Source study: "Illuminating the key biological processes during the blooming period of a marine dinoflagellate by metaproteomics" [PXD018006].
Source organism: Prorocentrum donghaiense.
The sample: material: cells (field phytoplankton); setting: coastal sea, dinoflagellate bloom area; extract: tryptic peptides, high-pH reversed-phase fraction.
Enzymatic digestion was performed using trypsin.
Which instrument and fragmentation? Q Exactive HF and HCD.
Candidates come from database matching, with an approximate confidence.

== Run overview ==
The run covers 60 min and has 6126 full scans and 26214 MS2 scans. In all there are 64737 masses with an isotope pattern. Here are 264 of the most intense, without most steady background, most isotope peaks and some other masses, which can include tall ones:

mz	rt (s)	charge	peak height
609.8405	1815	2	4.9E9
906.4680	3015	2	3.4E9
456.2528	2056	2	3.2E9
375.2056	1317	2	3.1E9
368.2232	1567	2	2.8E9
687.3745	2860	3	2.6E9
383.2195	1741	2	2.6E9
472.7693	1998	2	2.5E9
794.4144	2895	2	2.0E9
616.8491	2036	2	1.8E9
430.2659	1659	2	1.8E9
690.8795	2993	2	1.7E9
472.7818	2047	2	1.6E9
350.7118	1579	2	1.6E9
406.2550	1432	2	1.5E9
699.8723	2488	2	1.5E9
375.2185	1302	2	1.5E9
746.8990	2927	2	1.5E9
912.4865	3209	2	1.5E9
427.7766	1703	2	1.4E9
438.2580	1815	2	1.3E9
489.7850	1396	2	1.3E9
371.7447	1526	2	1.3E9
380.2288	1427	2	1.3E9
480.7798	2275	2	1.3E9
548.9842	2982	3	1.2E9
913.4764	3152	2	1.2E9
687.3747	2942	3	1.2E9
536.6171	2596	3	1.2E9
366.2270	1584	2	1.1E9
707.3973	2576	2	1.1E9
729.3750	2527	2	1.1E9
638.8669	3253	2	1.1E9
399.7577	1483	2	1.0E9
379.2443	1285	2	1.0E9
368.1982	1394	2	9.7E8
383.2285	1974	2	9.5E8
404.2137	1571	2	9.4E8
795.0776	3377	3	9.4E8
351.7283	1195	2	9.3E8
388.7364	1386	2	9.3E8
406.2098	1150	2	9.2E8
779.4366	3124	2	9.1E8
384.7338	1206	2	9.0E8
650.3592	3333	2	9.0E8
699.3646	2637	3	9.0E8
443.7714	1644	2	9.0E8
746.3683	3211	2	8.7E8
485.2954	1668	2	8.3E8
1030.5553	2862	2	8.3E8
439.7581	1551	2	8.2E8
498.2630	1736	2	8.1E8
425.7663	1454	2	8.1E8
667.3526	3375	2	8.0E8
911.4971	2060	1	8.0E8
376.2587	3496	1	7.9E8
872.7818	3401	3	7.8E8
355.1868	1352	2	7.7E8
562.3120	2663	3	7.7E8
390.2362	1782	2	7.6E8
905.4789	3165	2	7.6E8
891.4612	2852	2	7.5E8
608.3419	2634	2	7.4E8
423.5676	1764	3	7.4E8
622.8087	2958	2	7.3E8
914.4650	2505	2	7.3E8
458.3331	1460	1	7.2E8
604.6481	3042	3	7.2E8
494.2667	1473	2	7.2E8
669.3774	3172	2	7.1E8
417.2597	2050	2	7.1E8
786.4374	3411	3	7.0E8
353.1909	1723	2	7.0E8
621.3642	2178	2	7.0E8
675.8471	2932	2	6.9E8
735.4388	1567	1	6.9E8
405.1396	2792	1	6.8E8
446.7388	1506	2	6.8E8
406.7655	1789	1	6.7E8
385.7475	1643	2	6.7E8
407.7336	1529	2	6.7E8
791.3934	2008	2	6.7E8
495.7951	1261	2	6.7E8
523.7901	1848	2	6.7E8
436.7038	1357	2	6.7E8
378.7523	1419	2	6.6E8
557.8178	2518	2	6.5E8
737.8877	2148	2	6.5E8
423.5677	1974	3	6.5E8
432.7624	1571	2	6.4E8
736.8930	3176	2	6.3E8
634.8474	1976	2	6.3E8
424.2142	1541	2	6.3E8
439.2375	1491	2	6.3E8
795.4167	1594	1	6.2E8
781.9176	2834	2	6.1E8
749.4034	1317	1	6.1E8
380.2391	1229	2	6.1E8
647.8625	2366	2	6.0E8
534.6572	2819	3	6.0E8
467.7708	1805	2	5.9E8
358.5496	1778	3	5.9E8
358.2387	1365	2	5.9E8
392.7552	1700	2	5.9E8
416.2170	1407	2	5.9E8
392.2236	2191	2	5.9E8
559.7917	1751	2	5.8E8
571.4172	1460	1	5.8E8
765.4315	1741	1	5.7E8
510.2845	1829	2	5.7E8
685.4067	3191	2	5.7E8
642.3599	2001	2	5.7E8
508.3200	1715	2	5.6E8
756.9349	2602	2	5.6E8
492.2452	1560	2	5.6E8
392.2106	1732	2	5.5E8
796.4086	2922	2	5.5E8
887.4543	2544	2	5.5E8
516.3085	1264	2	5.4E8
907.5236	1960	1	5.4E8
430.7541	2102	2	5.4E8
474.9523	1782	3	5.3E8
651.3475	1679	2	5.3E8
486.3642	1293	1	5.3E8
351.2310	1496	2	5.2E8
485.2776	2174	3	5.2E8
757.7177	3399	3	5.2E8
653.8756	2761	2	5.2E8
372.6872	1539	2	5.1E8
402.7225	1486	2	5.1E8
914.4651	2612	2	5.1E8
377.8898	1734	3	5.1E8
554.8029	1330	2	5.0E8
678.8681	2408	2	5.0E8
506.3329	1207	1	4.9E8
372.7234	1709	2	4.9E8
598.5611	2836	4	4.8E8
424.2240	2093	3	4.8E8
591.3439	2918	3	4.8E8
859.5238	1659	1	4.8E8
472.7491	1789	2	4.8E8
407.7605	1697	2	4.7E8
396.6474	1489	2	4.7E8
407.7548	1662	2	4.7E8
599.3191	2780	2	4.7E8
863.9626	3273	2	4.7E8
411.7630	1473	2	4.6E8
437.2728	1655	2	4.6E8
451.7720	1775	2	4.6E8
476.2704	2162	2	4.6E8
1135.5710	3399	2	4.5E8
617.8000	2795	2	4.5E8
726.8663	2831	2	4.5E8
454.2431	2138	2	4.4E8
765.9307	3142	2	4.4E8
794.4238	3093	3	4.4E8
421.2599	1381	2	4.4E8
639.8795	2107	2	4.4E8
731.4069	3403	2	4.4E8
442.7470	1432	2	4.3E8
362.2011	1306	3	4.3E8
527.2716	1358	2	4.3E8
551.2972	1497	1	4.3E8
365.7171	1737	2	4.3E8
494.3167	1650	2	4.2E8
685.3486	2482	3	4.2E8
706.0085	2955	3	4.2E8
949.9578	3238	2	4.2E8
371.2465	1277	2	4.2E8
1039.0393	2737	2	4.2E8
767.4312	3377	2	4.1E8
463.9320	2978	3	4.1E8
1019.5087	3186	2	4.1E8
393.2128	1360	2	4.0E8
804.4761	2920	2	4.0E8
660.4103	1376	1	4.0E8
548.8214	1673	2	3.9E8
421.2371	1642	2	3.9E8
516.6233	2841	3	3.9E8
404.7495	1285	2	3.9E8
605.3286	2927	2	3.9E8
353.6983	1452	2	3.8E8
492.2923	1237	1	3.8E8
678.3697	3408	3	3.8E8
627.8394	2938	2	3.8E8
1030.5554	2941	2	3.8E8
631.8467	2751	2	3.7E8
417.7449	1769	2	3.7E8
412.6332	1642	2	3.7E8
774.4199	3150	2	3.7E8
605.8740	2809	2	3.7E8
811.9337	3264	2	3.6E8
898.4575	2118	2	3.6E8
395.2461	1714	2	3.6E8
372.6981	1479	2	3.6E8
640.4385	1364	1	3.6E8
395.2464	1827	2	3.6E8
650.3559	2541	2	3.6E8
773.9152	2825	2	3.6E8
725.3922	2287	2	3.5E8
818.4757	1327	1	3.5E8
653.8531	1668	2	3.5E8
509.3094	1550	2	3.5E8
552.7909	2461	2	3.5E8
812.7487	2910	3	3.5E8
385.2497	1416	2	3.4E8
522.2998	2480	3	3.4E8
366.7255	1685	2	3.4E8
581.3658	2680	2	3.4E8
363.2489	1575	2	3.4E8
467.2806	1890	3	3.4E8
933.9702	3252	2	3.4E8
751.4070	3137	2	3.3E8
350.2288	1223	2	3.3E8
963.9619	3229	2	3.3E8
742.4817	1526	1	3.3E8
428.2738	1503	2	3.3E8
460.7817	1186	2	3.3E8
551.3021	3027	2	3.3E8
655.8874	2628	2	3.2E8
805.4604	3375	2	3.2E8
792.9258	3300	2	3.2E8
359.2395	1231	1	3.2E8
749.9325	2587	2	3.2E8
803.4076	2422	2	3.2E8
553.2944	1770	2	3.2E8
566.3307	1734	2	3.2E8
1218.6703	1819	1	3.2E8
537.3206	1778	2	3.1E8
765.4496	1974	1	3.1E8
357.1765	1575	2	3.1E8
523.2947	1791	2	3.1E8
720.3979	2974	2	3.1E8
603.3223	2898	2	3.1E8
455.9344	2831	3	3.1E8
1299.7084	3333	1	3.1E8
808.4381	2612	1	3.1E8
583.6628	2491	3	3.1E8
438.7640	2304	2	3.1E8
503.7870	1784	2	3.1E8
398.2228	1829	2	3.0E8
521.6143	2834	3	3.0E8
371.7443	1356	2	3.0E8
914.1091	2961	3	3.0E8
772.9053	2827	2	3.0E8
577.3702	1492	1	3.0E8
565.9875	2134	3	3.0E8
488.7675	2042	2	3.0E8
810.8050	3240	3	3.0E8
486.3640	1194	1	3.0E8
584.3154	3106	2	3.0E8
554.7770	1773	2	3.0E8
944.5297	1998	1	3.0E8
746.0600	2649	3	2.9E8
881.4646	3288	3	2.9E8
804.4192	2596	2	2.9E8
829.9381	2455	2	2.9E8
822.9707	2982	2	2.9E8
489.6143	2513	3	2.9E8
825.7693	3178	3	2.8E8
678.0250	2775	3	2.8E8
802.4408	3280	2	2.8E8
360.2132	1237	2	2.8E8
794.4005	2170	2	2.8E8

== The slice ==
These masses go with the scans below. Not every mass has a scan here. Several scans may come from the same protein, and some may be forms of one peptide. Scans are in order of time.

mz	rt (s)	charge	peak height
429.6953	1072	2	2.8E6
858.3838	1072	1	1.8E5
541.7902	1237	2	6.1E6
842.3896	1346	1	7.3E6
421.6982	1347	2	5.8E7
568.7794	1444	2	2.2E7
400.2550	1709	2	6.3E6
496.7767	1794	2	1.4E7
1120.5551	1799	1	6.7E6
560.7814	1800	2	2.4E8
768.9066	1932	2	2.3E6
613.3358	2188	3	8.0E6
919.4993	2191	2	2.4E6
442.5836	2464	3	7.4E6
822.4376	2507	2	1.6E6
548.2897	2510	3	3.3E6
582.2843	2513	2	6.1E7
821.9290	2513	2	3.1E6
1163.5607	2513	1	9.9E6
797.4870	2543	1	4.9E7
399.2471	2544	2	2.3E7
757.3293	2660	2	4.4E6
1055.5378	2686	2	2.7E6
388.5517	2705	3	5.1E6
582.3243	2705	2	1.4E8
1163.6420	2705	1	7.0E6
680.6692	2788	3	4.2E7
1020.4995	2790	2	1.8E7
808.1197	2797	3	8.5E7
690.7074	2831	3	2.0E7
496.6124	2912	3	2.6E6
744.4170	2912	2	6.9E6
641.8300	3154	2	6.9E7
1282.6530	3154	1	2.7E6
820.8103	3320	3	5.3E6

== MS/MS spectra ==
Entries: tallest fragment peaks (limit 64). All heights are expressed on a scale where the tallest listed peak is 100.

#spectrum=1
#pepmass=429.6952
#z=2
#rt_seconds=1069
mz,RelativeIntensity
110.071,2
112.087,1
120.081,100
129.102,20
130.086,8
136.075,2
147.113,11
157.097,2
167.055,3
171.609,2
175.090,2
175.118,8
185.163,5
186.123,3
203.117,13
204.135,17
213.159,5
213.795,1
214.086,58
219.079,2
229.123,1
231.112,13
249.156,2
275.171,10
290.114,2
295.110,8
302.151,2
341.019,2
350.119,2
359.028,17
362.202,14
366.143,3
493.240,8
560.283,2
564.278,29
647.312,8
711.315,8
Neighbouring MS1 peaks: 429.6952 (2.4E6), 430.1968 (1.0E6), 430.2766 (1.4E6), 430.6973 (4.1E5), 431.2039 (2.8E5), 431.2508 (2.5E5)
Fragment matches: 147.113: y1 +K; 204.135: y2 +G; 275.171: y3 +A; 362.202: y4 +S; 493.240: y5 +M; 564.278: y6 +A; 711.315: y7 +M(+15.99); 295.110: b2 +FM(+15.99); 366.143: b3 +A; 129.102: y1-H2O; 130.086: y1-NH3; 186.123: y2-H2O; 647.312: y7-CH4SO; 231.112: b2-CH4SO; 302.151: b3-CH4SO; 219.079: internal M(+15.99)A; 290.114: internal AMS; 350.119: internal M(+15.99)AM; 120.081: imm F
Rank 1: FM(+15.99)AMSAGK (confidence 99%)
From: Thioredoxin domain-containing protein (PCOR1329_LOCUS13626, A0ABN9QRV2, Prorocentrum cordatum)

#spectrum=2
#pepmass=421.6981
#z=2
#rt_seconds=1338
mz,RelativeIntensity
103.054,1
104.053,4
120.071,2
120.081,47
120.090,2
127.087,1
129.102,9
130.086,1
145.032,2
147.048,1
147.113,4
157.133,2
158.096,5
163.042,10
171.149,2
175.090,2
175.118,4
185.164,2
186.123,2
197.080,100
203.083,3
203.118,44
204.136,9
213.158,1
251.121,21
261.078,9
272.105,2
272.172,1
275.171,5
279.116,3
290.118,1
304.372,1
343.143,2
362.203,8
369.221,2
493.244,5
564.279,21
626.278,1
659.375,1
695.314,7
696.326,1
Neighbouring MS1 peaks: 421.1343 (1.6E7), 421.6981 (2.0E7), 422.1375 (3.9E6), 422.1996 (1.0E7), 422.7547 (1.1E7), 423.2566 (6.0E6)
Compared with scan 1, this peptide measures about 15.99 Da lighter. Recurring here: scan 1's y1, y2, y3, y4, y5 and y6. Shifted by that mass: scan 1's b2 to 279.116, y7 to 695.314.
Fragment matches: 147.113: y1 +K; 204.136: y2 +G; 275.171: y3 +A; 362.203: y4 +S; 493.244: y5 +M; 564.279: y6 +A; 695.314: y7 +M; 279.116: b2 +FM; 129.102: y1-H2O; 130.086: y1-NH3; 186.123: y2-H2O; 251.121: a2; 272.105: internal AMS-H2O; 290.118: internal AMS; 104.053: imm M; 120.081: imm F
Rank 1: FMAMSAGK (confidence 99%)
From: Thioredoxin domain-containing protein (PCOR1329_LOCUS13626, A0ABN9QRV2, Prorocentrum cordatum)

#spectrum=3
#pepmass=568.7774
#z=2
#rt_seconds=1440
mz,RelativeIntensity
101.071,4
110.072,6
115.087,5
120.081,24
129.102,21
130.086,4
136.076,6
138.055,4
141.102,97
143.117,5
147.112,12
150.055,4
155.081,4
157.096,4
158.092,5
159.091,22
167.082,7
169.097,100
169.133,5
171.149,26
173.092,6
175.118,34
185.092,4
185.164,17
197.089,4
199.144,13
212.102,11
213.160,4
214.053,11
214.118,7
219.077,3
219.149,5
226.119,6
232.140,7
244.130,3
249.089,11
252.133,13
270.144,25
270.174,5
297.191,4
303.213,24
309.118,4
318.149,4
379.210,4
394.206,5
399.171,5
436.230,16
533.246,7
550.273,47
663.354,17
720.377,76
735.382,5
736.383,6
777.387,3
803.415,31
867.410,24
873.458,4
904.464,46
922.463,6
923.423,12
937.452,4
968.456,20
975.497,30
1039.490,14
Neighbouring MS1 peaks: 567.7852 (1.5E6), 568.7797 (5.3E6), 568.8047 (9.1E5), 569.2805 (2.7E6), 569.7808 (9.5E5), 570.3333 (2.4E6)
Fragment matches: 175.118: y1 +R; 232.140: y2 +G; 379.210: y3 +F; 436.230: y4 +G; 550.273: y5 +N; 663.354: y6 +I; 720.377: y7 +G; 867.410: y8 +M(+15.99); 968.456: y9 +T; 1039.490: y10 +A; 169.097: b2 +PA; 270.144: b3 +T; 158.092: y1-NH3; 533.246: y5-NH3; 803.415: y8-CH4SO; 904.464: y9-CH4SO; 975.497: y10-CH4SO; 252.133: b3-H2O; 399.171: b4-H2O; 141.102: a2; 155.081: internal AT-H2O; 173.092: internal AT; 249.089: internal TM(+15.99); 318.149: internal M(+15.99)GI; 120.081: imm F
Rank 1: PATM(+15.99)GINGFGR (confidence 99%)
From: Glyceraldehyde-3-phosphate dehydrogenase (PCOR1329_LOCUS39799, A0ABN9TLY5, Prorocentrum cordatum)

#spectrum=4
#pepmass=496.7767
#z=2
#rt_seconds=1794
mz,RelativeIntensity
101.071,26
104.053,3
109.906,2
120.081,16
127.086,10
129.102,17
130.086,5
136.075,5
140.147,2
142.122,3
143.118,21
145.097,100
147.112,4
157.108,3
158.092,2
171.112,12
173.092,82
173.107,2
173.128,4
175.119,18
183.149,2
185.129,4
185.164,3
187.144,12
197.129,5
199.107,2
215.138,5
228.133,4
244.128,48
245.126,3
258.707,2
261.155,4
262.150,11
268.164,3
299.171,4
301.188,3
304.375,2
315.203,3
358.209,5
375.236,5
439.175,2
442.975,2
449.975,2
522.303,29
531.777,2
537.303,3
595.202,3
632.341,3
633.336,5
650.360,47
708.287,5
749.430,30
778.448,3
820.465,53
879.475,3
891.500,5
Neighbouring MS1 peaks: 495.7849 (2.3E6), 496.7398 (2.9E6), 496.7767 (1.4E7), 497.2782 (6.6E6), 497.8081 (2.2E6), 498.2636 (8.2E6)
Fragment matches: 175.119: y1 +R; 262.150: y2 +S; 375.236: y3 +L; 522.303: y4 +F; 650.360: y5 +Q; 749.430: y6 +V; 820.465: y7 +A; 891.500: y8 +A; 173.092: b2 +TA; 244.128: b3 +A; 157.108: y1-H2O; 158.092: y1-NH3; 245.126: y2-NH3; 358.209: y3-NH3; 633.336: y5-NH3; 145.097: a2; 143.118: internal AV-CO; 171.112: internal AV; 228.133: internal VQ; 299.171: internal AVQ; 101.071: imm Q; 120.081: imm F
Rank 1: TAAVQFLSR (confidence 90%)
From: FAD-binding domain-containing protein (PCOR1329_LOCUS85763, A0ABN9YGY2, Prorocentrum cordatum)

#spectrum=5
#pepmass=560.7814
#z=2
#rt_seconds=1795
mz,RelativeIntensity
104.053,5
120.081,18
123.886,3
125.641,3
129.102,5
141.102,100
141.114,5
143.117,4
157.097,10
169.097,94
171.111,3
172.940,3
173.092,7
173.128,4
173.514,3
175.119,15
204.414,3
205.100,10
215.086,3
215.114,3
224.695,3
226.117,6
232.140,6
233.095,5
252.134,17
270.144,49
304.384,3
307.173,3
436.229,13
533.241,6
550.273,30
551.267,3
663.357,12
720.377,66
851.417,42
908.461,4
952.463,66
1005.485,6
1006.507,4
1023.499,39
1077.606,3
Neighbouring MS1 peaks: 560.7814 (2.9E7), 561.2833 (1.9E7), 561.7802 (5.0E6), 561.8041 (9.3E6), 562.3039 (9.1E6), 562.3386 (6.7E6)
Relative to scan 3, the neutral mass is about 15.99 Da lighter. Recurring here: that scan's b2, b3, y1, y2, y4, y5, y6 and y7. Moved by the same mass: that scan's y8 to 851.417, y9 to 952.463, y10 to 1023.499.
Fragment matches: 175.119: y1 +R; 232.140: y2 +G; 436.229: y4 +GF; 550.273: y5 +N; 663.357: y6 +I; 720.377: y7 +G; 851.417: y8 +M; 952.463: y9 +T; 1023.499: y10 +A; 169.097: b2 +PA; 270.144: b3 +T; 215.114: y2-NH3; 533.241: y5-NH3; 1005.485: y10-H2O; 252.134: b3-H2O; 141.102: a2; 143.117: internal GI-CO; 171.111: internal GI; 173.092: internal AT; 205.100: internal TM-CO; 215.086: internal TM-H2O; 233.095: internal TM; 104.053: imm M; 120.081: imm F
Rank 1: PATMGINGFGR (confidence 99%)
From: Glyceraldehyde-3-phosphate dehydrogenase (PCOR1329_LOCUS39799, A0ABN9TLY5, Prorocentrum cordatum)

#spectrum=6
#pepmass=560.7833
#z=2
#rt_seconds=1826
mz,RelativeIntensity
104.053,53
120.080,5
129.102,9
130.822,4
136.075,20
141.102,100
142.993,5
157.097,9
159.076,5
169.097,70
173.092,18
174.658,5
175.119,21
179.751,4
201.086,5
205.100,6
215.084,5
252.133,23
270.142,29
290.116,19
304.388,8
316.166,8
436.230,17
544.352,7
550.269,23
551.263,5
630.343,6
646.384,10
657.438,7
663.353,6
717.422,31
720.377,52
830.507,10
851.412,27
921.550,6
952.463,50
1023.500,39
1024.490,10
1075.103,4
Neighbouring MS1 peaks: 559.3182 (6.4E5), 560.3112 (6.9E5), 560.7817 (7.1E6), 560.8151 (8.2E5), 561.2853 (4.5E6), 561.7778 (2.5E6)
Same precursor as scan 5. Recurring here: that scan's y1, y4, y5, y6, y7, y8, y9 and y10.
Fragment matches: 175.119: y1 +R; 436.230: y4 +GFG; 550.269: y5 +N; 663.353: y6 +I; 720.377: y7 +G; 851.412: y8 +M; 952.463: y9 +T; 1023.500: y10 +A; 169.097: b2 +PA; 270.142: b3 +T; 252.133: b3-H2O; 141.102: a2; 173.092: internal AT; 290.116: internal TMG; 104.053: imm M; 120.080: imm F
Rank 1: PATMGINGFGR (confidence 99%)
From: Glyceraldehyde-3-phosphate dehydrogenase (PCOR1329_LOCUS39799, A0ABN9TLY5, Prorocentrum cordatum)

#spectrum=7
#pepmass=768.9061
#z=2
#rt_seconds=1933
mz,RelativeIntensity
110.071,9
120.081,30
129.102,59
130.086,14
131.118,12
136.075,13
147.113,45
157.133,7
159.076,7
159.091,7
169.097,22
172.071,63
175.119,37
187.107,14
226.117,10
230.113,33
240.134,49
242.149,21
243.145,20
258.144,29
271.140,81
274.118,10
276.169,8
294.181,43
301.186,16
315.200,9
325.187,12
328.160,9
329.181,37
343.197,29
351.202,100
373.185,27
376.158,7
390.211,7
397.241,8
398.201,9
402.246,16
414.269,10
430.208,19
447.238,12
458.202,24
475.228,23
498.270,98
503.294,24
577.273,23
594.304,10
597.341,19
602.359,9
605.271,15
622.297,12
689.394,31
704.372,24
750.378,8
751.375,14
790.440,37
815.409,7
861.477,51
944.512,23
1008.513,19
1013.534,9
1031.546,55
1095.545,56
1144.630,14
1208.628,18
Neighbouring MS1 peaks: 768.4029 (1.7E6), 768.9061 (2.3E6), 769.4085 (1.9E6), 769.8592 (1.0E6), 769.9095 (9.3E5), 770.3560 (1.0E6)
Fragment matches: 175.119: y1 +R; 402.246: y4 +GGL; 503.294: y5 +T; 602.359: y6 +V; 689.394: y7 +S; 790.440: y8 +T; 861.477: y9 +A; 1008.513: y10 +M(+15.99); 1095.545: y11 +S; 1208.628: y12 +L; 187.107: b2 +VS; 258.144: b3 +A; 329.181: b4 +A; 944.512: y10-CH4SO; 1031.546: y11-CH4SO; 1144.630: y12-CH4SO; 169.097: b2-H2O; 240.134: b3-H2O; 301.186: a4; 230.113: internal SAA; 343.197: internal SAAL
Rank 1: VSAALSM(+15.99)ATSVTGGLR (confidence 99%)
From: Uncharacterized protein (PCOR1329_LOCUS40905, A0ABN9TPE9, Prorocentrum cordatum)

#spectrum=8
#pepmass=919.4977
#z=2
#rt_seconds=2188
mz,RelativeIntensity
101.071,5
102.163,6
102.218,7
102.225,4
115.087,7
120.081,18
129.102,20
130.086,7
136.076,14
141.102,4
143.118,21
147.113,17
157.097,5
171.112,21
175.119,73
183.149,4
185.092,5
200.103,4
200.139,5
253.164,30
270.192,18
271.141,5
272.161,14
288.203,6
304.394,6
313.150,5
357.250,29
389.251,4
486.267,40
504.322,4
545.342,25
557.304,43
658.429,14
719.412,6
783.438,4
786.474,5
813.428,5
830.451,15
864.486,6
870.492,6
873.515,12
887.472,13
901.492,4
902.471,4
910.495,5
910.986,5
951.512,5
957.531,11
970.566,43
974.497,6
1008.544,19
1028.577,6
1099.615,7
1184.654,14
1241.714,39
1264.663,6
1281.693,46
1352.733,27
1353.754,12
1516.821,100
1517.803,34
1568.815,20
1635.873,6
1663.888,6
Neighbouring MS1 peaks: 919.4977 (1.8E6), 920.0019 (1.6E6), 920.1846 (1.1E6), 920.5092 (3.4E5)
Fragment matches: 175.119: y1 +R; 288.203: y2 +L; 830.451: y8; 887.472: y9 +G; 974.497: y10 +S; 1184.654: y12 +PL; 1281.693: y13 +P; 1352.733: y14 +A; 1568.815: y16 +SE; 270.192: b2 +LR; 486.267: b4 +SE; 557.304: b5 +A; 864.486: b8 +PPL; 1008.544: b10 +SG; 1663.888: b17; 813.428: y8-NH3; 1264.663: y13-NH3; 253.164: b2-NH3; 1635.873: a17; 910.495: precursor-H2O++; 910.986: precursor-NH3++; 120.081: imm F
Rank 1: LRSEAPPLSGPPGSGFLR (confidence 99%)
From: Peptidase A1 domain-containing protein (PCOR1329_LOCUS7583, A0ABN9Q031, Prorocentrum cordatum)

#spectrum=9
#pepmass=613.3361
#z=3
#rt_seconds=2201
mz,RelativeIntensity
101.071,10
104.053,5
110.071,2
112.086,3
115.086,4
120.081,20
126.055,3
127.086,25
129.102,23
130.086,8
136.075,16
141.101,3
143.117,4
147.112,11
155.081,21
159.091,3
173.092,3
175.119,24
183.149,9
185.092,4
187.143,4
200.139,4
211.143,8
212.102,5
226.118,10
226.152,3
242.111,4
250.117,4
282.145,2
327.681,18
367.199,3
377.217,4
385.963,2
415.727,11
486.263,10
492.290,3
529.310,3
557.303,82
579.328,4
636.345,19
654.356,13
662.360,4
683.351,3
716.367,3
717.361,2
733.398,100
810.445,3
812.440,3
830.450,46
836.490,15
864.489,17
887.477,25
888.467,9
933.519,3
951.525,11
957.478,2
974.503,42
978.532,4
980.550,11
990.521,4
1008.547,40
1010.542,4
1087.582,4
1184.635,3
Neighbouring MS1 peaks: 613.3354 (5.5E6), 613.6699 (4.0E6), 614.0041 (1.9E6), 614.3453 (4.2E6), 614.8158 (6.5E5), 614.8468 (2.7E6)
Same neutral mass as scan 8, in a different charge state and at about the same time. The peaks in common include that scan's b5, b8, b10, y1, y8, y9, y10 and y12.
Fragment matches: 175.119: y1 +R; 492.290: y4 +GFL; 579.328: y5 +S; 636.345: y6 +G; 733.398: y7 +P; 367.199: y7++; 830.450: y8 +P; 415.727: y8++; 887.477: y9 +G; 974.503: y10 +S; 1087.582: y11 +L; 1184.635: y12 +P; 486.263: b4; 557.303: b5 +A; 654.356: b6 +P; 327.681: b6++; 864.489: b8 +PL; 951.525: b9 +S; 1008.547: b10 +G; 716.367: y7-NH3; 812.440: y8-H2O; 957.478: y10-NH3; 127.086: b2-NH3++; 933.519: b9-H2O; 990.521: b10-H2O; 529.310: a5; 980.550: a10; 155.081: internal GP; 183.149: internal PL-CO; 211.143: internal PL; 242.111: internal SGP; 112.086: imm R-NH3; 120.081: imm F
Rank 1: LRSEAPPLSGPPGSGFLR (confidence 99%)
From: Peptidase A1 domain-containing protein (PCOR1329_LOCUS7583, A0ABN9Q031, Prorocentrum cordatum)

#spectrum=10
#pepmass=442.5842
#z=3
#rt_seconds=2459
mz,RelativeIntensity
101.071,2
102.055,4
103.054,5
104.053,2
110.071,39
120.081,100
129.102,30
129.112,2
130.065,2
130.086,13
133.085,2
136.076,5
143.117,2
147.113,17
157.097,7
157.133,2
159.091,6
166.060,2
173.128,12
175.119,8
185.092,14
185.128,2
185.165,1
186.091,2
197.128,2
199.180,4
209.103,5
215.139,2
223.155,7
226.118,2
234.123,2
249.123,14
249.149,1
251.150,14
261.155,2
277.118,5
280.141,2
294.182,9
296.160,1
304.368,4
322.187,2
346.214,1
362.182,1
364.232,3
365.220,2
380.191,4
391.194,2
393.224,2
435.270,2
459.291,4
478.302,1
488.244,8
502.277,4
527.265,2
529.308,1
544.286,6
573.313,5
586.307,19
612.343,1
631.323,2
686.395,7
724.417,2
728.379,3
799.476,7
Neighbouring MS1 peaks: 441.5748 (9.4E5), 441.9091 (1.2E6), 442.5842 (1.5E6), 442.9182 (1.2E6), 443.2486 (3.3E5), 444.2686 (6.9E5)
Fragment matches: 147.113: y1 +K; 294.182: y2 +F; 365.220: y3 +A; 502.277: y4 +H; 573.313: y5 +A; 686.395: y6 +L; 799.476: y7 +L; 277.118: b2 +FE; 527.265: b4 +LH; 129.102: y1-H2O; 130.086: y1-NH3; 249.123: a2; 157.133: internal LA-CO; 185.128: internal LA; 209.103: internal AH; 223.155: internal LH-CO; 251.150: internal LH; 280.141: internal AHA; 322.187: internal LAH; 362.182: internal ELH-H2O; 364.232: internal LHL; 380.191: internal ELH; 393.224: internal LAHA; 435.270: internal HLLA; 102.055: imm E; 110.071: imm H; 120.081: imm F
Rank 1: FELHLLAHAFK (confidence 99%)
From: B30.2/SPRY domain-containing protein (PCOR1329_LOCUS33903, A0ABN9SZ08, Prorocentrum cordatum)

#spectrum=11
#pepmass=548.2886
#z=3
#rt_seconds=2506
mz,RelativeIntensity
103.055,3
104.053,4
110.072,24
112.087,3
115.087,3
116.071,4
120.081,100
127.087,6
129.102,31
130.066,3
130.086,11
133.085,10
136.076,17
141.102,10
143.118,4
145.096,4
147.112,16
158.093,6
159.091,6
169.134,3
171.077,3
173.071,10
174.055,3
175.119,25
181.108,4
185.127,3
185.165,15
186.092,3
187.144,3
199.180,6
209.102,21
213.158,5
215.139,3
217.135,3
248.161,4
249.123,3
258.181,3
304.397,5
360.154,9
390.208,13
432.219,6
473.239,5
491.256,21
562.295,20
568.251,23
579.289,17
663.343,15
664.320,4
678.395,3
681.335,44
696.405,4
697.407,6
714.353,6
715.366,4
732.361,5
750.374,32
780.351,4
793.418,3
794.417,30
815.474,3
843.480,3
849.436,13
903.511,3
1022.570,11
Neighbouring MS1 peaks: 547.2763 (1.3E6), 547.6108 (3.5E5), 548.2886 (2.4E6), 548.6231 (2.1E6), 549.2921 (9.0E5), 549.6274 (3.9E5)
Fragment matches: 175.119: y1 +R; 390.208: y4 +GGT; 491.256: y5 +T; 562.295: y6 +A; 663.343: y7 +T; 750.374: y8 +S; 849.436: y9 +V; 209.102: b2 +HA; 568.251: b5 +PFD; 681.335: b6 +I; 794.417: b7 +L; 158.093: y1-NH3; 732.361: y8-H2O; 181.108: a2; 185.165: internal LV-CO; 213.158: internal LV; 360.154: internal PFD; 473.239: internal PFDI; 110.072: imm H; 112.087: imm R-NH3; 120.081: imm F
Rank 1: HAPFDILVSTATGGTR (confidence 99%)
From: SDR family oxidoreductase (PCOR1329_LOCUS76971, A0ABN9XI97, Prorocentrum cordatum)

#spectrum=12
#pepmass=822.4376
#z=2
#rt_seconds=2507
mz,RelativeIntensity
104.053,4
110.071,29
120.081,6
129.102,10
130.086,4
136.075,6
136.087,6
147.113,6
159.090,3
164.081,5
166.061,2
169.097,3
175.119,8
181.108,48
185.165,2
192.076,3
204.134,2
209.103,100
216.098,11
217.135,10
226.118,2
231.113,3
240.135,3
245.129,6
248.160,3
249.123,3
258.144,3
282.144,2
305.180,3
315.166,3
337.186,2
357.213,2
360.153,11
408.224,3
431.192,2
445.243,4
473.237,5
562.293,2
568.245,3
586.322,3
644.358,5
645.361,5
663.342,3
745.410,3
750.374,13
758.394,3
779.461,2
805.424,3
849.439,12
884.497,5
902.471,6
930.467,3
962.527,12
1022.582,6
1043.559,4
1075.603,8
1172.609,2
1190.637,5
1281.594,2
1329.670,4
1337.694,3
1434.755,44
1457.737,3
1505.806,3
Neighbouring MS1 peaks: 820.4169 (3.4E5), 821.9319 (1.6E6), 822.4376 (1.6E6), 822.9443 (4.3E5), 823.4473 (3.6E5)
Fragment matches: 175.119: y1 +R; 562.293: y6; 663.342: y7 +T; 750.374: y8 +S; 849.439: y9 +V; 962.527: y10 +L; 1075.603: y11 +I; 1190.637: y12 +D; 1337.694: y13 +F; 1434.755: y14 +P; 1505.806: y15 +A; 209.103: b2 +HA; 568.245: b5 +PFD; 1172.609: y12-H2O; 181.108: a2; 169.097: internal AP; 216.098: internal TGG; 217.135: internal PF-CO; 245.129: internal PF; 360.153: internal PFD; 431.192: internal APFD; 473.237: internal PFDI; 586.322: internal PFDIL; 110.071: imm H; 120.081: imm F
Rank 1: HAPFDILVSTATGGTR via the M+1 peak (confidence 99%)
From: SDR family oxidoreductase (PCOR1329_LOCUS76971, A0ABN9XI97, Prorocentrum cordatum)

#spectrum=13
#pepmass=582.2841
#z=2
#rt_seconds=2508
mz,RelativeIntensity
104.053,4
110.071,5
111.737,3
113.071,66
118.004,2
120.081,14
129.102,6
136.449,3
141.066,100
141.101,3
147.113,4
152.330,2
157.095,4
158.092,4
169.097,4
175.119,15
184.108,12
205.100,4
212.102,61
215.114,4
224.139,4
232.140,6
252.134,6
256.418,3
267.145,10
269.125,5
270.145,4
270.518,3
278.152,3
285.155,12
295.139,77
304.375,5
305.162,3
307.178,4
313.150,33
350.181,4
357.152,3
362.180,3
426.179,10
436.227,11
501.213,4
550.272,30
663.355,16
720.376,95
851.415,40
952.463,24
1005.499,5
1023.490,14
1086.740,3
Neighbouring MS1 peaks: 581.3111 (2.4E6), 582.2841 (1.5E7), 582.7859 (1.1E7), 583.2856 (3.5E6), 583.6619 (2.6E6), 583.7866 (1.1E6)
Compared with scan 6, the neutral mass is about 43.00 Da heavier. The peaks in common include that scan's y1, y4, y5, y6, y7, y8 and y9. Shifted by that mass: that scan's b2 to 212.102, b3 to 313.150.
Fragment matches: 175.119: y1 +R; 232.140: y2 +G; 436.227: y4 +GF; 550.272: y5 +N; 663.355: y6 +I; 720.376: y7 +G; 851.415: y8 +M; 952.463: y9 +T; 141.066: b1 +(+43.01)-P; 212.102: b2 +A; 313.150: b3 +T; 501.213: b5 +MG; 158.092: y1-NH3; 215.114: y2-NH3; 362.180: y3-NH3; 1005.499: y10-H2O; 295.139: b3-H2O; 426.179: b4-H2O; 113.071: a1; 184.108: a2; 285.155: a3; 104.053: imm M; 120.081: imm F
Rank 1: (+43.01)-PATMGINGFGR (confidence 85%)
From: Glyceraldehyde-3-phosphate dehydrogenase (PCOR1329_LOCUS39799, A0ABN9TLY5, Prorocentrum cordatum)

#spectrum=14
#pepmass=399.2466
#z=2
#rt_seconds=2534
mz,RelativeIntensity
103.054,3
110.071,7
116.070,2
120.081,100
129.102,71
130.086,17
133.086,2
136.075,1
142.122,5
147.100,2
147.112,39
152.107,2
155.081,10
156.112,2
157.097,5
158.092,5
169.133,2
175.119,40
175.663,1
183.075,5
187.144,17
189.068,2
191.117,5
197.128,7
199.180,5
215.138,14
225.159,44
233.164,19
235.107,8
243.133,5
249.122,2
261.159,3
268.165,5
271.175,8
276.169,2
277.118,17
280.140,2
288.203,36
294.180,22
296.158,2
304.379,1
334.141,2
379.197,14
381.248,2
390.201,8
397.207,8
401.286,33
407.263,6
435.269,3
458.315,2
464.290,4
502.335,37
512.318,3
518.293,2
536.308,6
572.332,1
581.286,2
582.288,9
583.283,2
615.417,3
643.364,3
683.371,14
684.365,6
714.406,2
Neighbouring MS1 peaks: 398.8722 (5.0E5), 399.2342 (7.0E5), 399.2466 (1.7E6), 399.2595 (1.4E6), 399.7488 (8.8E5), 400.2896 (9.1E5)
Fragment matches: 175.119: y1 +R; 288.203: y2 +I; 401.286: y3 +I; 502.335: y4 +T; 615.417: y5 +L; 183.075: b2 +(-17.03)-QA; 296.158: b3 +L; 397.207: b4 +T; 158.092: y1-NH3; 271.175: y2-NH3; 379.197: b4-H2O; 155.081: a2; 268.165: a3
Rank 1: (-17.03)-QALTIIR (confidence 90%)
From: N6-L-threonylcarbamoyladenine synthase (PCOR1329_LOCUS53175, A0ABN9UZI3, Prorocentrum cordatum)

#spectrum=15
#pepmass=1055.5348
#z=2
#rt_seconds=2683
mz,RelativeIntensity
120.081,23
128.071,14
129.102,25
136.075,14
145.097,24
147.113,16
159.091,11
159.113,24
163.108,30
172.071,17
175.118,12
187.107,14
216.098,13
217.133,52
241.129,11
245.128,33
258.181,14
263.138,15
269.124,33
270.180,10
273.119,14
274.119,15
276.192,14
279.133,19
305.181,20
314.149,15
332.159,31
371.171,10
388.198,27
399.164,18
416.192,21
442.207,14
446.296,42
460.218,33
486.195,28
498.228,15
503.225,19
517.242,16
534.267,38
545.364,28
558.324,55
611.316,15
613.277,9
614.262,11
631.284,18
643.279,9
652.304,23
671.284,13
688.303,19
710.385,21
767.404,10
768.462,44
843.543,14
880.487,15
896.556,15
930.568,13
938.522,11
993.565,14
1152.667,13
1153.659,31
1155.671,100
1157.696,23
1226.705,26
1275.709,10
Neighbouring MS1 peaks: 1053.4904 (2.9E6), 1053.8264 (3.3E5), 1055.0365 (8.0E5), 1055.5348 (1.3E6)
Fragment matches: none
Rank 1: unassigned

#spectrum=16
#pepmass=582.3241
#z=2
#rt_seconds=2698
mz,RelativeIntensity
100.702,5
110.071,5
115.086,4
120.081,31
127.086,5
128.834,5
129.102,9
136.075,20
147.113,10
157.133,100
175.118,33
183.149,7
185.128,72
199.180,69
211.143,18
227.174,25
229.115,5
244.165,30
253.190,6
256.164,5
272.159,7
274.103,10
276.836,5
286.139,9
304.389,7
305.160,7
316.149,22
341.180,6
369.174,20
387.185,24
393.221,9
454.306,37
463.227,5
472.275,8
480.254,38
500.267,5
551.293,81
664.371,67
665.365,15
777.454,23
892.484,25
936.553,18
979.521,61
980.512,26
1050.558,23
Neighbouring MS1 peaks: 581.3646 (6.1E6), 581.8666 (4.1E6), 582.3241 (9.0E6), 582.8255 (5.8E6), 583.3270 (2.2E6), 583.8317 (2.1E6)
Fragment matches: 175.118: y1 +R; 393.221: y3 +AF; 480.254: y4 +S; 551.293: y5 +A; 664.371: y6 +L; 777.454: y7 +L; 892.484: y8 +D; 979.521: y9 +S; 1050.558: y10 +A; 185.128: b2 +LA; 272.159: b3 +S; 387.185: b4 +D; 500.267: b5 +L; 305.160: y2-NH3; 463.227: y4-NH3; 369.174: b4-H2O; 157.133: a2; 244.165: a3; 472.275: a5; 199.180: internal LL-CO; 227.174: internal LL; 229.115: internal DL; 274.103: internal ASD; 316.149: internal SDL; 120.081: imm F
Rank 1: LASDLLASAFR (confidence 99%)
From: Uncharacterized protein (PCOR1329_LOCUS21563, A0ABN9RKE2, Prorocentrum cordatum)

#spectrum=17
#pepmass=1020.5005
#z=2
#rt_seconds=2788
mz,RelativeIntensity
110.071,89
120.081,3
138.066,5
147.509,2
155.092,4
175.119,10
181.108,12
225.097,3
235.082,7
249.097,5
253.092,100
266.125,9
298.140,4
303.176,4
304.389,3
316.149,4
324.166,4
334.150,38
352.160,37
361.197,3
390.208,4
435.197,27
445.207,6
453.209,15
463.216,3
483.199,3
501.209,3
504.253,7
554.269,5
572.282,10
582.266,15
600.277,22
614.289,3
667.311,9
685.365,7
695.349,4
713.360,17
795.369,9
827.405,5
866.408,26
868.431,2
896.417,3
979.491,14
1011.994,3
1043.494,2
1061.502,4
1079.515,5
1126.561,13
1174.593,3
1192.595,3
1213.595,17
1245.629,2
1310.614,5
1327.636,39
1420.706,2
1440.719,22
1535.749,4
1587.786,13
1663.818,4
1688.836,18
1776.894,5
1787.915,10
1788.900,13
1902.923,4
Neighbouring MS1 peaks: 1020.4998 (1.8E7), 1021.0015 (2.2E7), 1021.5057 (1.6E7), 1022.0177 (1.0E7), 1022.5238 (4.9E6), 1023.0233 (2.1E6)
Fragment matches: 175.119: y1 +R; 303.176: y3 +GA; 390.208: y4 +S; 504.253: y5 +N; 667.311: y6 +Y; 795.369: y7 +Q; 866.408: y8 +A; 979.491: y9 +I; 1126.561: y10 +F; 1213.595: y11 +S; 1327.636: y12 +N; 1440.719: y13 +I; 1587.786: y14 +F; 1688.836: y15 +T; 1787.915: y16 +V; 1902.923: y17 +D; 253.092: b2 +HD; 352.160: b3 +V; 453.209: b4 +T; 600.277: b5 +F; 713.360: b6 +I; 827.405: b7 +N; 1061.502: b9 +SF; 1174.593: b10 +I; 1245.629: b11 +A; 1310.614: y12-NH3; 235.082: b2-H2O; 334.150: b3-H2O; 435.197: b4-H2O; 582.266: b5-H2O; 695.349: b6-H2O; 896.417: b8-H2O; 1043.494: b9-H2O; 225.097: a2; 324.166: a3; 572.282: a5; 685.365: a6; 1011.994: precursor-NH3++; 298.140: internal DVT-H2O; 316.149: internal DVT; 463.216: internal DVTF; 110.071: imm H; 120.081: imm F
Rank 1: HDVTFINSFIAQYNSGAR (confidence 75%)

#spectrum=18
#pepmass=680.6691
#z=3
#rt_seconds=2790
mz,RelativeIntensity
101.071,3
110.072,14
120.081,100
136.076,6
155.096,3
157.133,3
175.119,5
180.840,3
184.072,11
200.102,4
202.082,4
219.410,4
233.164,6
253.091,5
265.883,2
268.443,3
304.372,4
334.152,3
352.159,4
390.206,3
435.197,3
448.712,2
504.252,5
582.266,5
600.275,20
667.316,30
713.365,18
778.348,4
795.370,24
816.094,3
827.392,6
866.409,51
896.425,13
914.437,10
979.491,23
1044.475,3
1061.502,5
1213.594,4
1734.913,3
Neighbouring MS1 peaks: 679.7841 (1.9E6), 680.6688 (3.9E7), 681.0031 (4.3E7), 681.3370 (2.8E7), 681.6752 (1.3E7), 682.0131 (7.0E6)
Fragment matches: 175.119: y1 +R; 390.206: y4 +SGA; 504.252: y5 +N; 667.316: y6 +Y; 795.370: y7 +Q; 866.409: y8 +A; 979.491: y9 +I; 1213.594: y11 +SF; 253.091: b2 +HD; 352.159: b3 +V; 600.275: b5 +TF; 713.365: b6 +I; 827.392: b7 +N; 914.437: b8 +S; 1061.502: b9 +F; 778.348: y7-NH3; 334.152: b3-H2O; 435.197: b4-H2O; 582.266: b5-H2O; 896.425: b8-H2O; 448.712: b8-H2O++; 1044.475: b9-NH3; 184.072: internal NS-H2O; 200.102: internal AQ; 202.082: internal NS; 101.071: imm Q; 110.072: imm H; 120.081: imm F; 136.076: imm Y
Rank 1: HDVTFINSFIAQYNSGAR (confidence 75%)

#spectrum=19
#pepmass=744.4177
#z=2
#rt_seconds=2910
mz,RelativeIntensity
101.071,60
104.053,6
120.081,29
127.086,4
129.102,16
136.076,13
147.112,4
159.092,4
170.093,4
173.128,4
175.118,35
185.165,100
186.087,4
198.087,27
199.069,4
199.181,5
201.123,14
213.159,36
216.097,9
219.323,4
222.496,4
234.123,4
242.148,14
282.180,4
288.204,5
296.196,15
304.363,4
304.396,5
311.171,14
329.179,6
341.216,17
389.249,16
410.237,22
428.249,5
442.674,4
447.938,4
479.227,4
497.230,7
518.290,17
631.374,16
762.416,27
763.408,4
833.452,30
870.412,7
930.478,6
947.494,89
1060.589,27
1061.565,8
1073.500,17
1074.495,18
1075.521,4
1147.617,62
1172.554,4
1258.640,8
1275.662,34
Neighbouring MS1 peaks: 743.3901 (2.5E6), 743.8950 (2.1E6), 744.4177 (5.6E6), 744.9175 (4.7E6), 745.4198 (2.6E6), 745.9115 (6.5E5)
Fragment matches: 175.118: y1 +R; 288.204: y2 +L; 389.249: y3 +T; 518.290: y4 +E; 631.374: y5 +I; 762.416: y6 +M; 833.452: y7 +A; 947.494: y8 +N; 1060.589: y9 +I; 1147.617: y10 +S; 1275.662: y11 +Q; 213.159: b2 +VI; 341.216: b3 +Q; 428.249: b4 +S; 930.478: y8-NH3; 1258.640: y11-NH3; 410.237: b4-H2O; 185.165: a2; 173.128: internal SI-CO; 186.087: internal NA; 198.087: internal QS-H2O; 201.123: internal SI; 216.097: internal QS; 242.148: internal IQ; 311.171: internal IQS-H2O; 329.179: internal IQS; 101.071: imm Q; 104.053: imm M
Rank 1: VIQSINAMIETLR (confidence 99%)
From: Uncharacterized protein (PCOR1329_LOCUS13797, A0ABN9QPM5, Prorocentrum cordatum)

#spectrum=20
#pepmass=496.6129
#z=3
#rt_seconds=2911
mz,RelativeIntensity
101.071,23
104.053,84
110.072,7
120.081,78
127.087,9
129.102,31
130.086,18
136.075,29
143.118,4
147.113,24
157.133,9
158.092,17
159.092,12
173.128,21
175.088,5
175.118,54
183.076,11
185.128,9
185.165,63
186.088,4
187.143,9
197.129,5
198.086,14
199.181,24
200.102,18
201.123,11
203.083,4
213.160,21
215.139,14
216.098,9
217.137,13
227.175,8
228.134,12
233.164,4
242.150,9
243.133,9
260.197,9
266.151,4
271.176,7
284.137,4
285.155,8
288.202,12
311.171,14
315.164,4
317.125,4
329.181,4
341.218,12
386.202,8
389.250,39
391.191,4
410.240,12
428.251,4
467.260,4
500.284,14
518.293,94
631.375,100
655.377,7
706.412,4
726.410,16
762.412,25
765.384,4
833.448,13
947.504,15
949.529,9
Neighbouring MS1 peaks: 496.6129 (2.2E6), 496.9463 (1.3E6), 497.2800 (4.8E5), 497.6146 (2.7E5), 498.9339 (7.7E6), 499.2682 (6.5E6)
The same neutral mass as scan 19, in a different charge state and at about the same time. Recurring here: scan 19's y1, y2, y3, y4, y5, y6, y7 and y8.
Fragment matches: 175.118: y1 +R; 288.202: y2 +L; 389.250: y3 +T; 518.293: y4 +E; 631.375: y5 +I; 762.412: y6 +M; 833.448: y7 +A; 947.504: y8 +N; 213.160: b2 +VI; 341.218: b3 +Q; 428.251: b4 +S; 655.377: b6 +IN; 726.410: b7 +A; 158.092: y1-NH3; 271.176: y2-NH3; 500.284: y4-H2O; 410.240: b4-H2O; 185.165: a2; 173.128: internal SI-CO; 175.088: internal AM-CO; 186.088: internal NA; 187.143: internal TL-CO; 197.129: internal TL-H2O; 198.086: internal QS-H2O; 201.123: internal SI; 203.083: internal AM; 215.139: internal TL; 216.098: internal QS; 228.134: internal IN; 242.150: internal IQ; 243.133: internal IE; 311.171: internal IQS-H2O; 315.164: internal SIN; 317.125: internal NAM; 329.181: internal IQS; 386.202: internal SINA; 101.071: imm Q; 104.053: imm M
Rank 1: VIQSINAMIETLR (confidence 99%)
From: Uncharacterized protein (PCOR1329_LOCUS13797, A0ABN9QPM5, Prorocentrum cordatum)

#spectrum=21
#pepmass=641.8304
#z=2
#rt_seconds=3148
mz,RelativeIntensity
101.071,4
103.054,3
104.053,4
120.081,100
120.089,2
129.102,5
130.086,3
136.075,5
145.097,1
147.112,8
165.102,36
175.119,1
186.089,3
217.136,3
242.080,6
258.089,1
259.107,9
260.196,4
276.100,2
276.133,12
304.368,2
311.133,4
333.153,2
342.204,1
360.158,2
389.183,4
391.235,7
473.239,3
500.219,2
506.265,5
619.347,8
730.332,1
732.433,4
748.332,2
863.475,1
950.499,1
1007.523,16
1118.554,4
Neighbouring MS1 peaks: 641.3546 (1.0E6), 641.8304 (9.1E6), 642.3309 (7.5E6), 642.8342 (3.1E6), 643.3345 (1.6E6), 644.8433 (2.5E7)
Fragment matches: 147.112: y1 +K; 260.196: y2 +L; 391.235: y3 +M; 506.265: y4 +D; 619.347: y5 +L; 732.433: y6 +I; 863.475: y7 +M; 950.499: y8 +S; 1007.523: y9 +G; 276.133: b2 +FQ; 333.153: b3 +G; 129.102: y1-H2O; 130.086: y1-NH3; 259.107: b2-NH3; 186.089: internal QG; 258.089: internal GSM-H2O; 276.100: internal GSM; 342.204: internal ILD; 360.158: internal LDM; 389.183: internal GSMI; 473.239: internal MILD; 101.071: imm Q; 104.053: imm M; 120.081: imm F
Rank 1: FQGSMILDMLK (confidence 99%)
From: Coiled-coil domain-containing protein 153 (PCOR1329_LOCUS8532, A0ABN9Q3R9, Prorocentrum cordatum)

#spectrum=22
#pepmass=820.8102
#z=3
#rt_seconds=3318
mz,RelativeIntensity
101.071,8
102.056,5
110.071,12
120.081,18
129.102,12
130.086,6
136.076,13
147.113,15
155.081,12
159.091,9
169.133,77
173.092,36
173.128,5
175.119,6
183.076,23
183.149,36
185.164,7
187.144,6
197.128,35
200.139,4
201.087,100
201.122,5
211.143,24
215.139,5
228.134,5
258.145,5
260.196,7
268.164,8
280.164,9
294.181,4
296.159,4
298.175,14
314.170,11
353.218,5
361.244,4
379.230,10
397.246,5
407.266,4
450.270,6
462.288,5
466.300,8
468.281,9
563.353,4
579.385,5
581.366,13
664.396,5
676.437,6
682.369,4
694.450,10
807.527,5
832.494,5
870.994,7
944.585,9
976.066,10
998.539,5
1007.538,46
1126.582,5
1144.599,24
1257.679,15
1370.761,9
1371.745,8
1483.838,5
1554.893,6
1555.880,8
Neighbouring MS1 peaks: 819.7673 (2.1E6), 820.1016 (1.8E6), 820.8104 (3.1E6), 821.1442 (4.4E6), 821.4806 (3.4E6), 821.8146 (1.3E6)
Fragment matches: none
Rank 1: none found

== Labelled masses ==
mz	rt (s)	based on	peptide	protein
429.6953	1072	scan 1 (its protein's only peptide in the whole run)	FM(+15.99)AMSAGK	Thioredoxin domain-containing protein (A0ABN9QRV2) (rests on one peptide)
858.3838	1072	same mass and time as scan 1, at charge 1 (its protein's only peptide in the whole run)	FM(+15.99)AMSAGK	Thioredoxin domain-containing protein (A0ABN9QRV2) (rests on one peptide)
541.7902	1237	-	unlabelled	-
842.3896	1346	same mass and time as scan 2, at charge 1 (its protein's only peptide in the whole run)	FMAMSAGK	Thioredoxin domain-containing protein (A0ABN9QRV2) (rests on one peptide)
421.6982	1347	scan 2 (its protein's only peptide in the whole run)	FMAMSAGK	Thioredoxin domain-containing protein (A0ABN9QRV2) (rests on one peptide)
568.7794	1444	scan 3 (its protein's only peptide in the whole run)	PATM(+15.99)GINGFGR	Glyceraldehyde-3-phosphate dehydrogenase (A0ABN9TLY5) (rests on one peptide)
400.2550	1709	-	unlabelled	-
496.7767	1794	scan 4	TAAVQFLSR	FAD-binding domain-containing protein (A0ABN9YGY2)
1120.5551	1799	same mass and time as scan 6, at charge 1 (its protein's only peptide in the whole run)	PATMGINGFGR	Glyceraldehyde-3-phosphate dehydrogenase (A0ABN9TLY5) (rests on one peptide)
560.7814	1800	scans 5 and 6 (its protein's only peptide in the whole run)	PATMGINGFGR	Glyceraldehyde-3-phosphate dehydrogenase (A0ABN9TLY5) (rests on one peptide)
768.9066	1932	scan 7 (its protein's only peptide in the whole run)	VSAALSM(+15.99)ATSVTGGLR	Uncharacterized protein (A0ABN9TPE9) (rests on one peptide)
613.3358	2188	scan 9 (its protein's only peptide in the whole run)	LRSEAPPLSGPPGSGFLR	Peptidase A1 domain-containing protein (A0ABN9Q031) (rests on one peptide)
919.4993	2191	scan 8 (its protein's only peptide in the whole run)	LRSEAPPLSGPPGSGFLR	Peptidase A1 domain-containing protein (A0ABN9Q031) (rests on one peptide)
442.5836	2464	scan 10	FELHLLAHAFK	B30.2/SPRY domain-containing protein (A0ABN9SZ08)
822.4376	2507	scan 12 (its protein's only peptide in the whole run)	HAPFDILVSTATGGTR via the M+1 peak	SDR family oxidoreductase (A0ABN9XI97) (rests on one peptide)
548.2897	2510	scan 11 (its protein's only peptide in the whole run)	HAPFDILVSTATGGTR	SDR family oxidoreductase (A0ABN9XI97) (rests on one peptide)
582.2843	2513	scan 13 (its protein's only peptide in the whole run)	(+43.01)-PATMGINGFGR	Glyceraldehyde-3-phosphate dehydrogenase (A0ABN9TLY5) (rests on one peptide)
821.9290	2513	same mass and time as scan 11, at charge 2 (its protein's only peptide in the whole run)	HAPFDILVSTATGGTR	SDR family oxidoreductase (A0ABN9XI97) (rests on one peptide)
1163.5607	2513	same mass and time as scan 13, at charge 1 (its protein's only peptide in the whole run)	(+43.01)-PATMGINGFGR	Glyceraldehyde-3-phosphate dehydrogenase (A0ABN9TLY5) (rests on one peptide)
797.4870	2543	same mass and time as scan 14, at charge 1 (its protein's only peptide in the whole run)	(-17.03)-QALTIIR	N6-L-threonylcarbamoyladenine synthase (A0ABN9UZI3) (rests on one peptide)
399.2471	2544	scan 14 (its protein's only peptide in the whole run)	(-17.03)-QALTIIR	N6-L-threonylcarbamoyladenine synthase (A0ABN9UZI3) (rests on one peptide)
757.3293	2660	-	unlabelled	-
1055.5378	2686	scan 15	unlabelled	-
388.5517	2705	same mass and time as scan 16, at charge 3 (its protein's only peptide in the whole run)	LASDLLASAFR	Uncharacterized protein (A0ABN9RKE2) (rests on one peptide)
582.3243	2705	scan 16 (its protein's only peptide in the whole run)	LASDLLASAFR	Uncharacterized protein (A0ABN9RKE2) (rests on one peptide)
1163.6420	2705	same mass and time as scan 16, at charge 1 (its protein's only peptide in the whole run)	LASDLLASAFR	Uncharacterized protein (A0ABN9RKE2) (rests on one peptide)
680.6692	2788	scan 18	HDVTFINSFIAQYNSGAR (uncertain)	-
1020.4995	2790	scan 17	HDVTFINSFIAQYNSGAR (uncertain)	-
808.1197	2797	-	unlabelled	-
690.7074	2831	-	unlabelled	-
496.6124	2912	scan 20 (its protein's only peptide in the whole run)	VIQSINAMIETLR	Uncharacterized protein (A0ABN9QPM5) (rests on one peptide)
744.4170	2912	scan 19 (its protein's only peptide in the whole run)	VIQSINAMIETLR	Uncharacterized protein (A0ABN9QPM5) (rests on one peptide)
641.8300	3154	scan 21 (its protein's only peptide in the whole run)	FQGSMILDMLK	Coiled-coil domain-containing protein 153 (A0ABN9Q3R9) (rests on one peptide)
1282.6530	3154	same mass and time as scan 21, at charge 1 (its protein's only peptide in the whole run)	FQGSMILDMLK	Coiled-coil domain-containing protein 153 (A0ABN9Q3R9) (rests on one peptide)
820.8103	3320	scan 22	unlabelled	-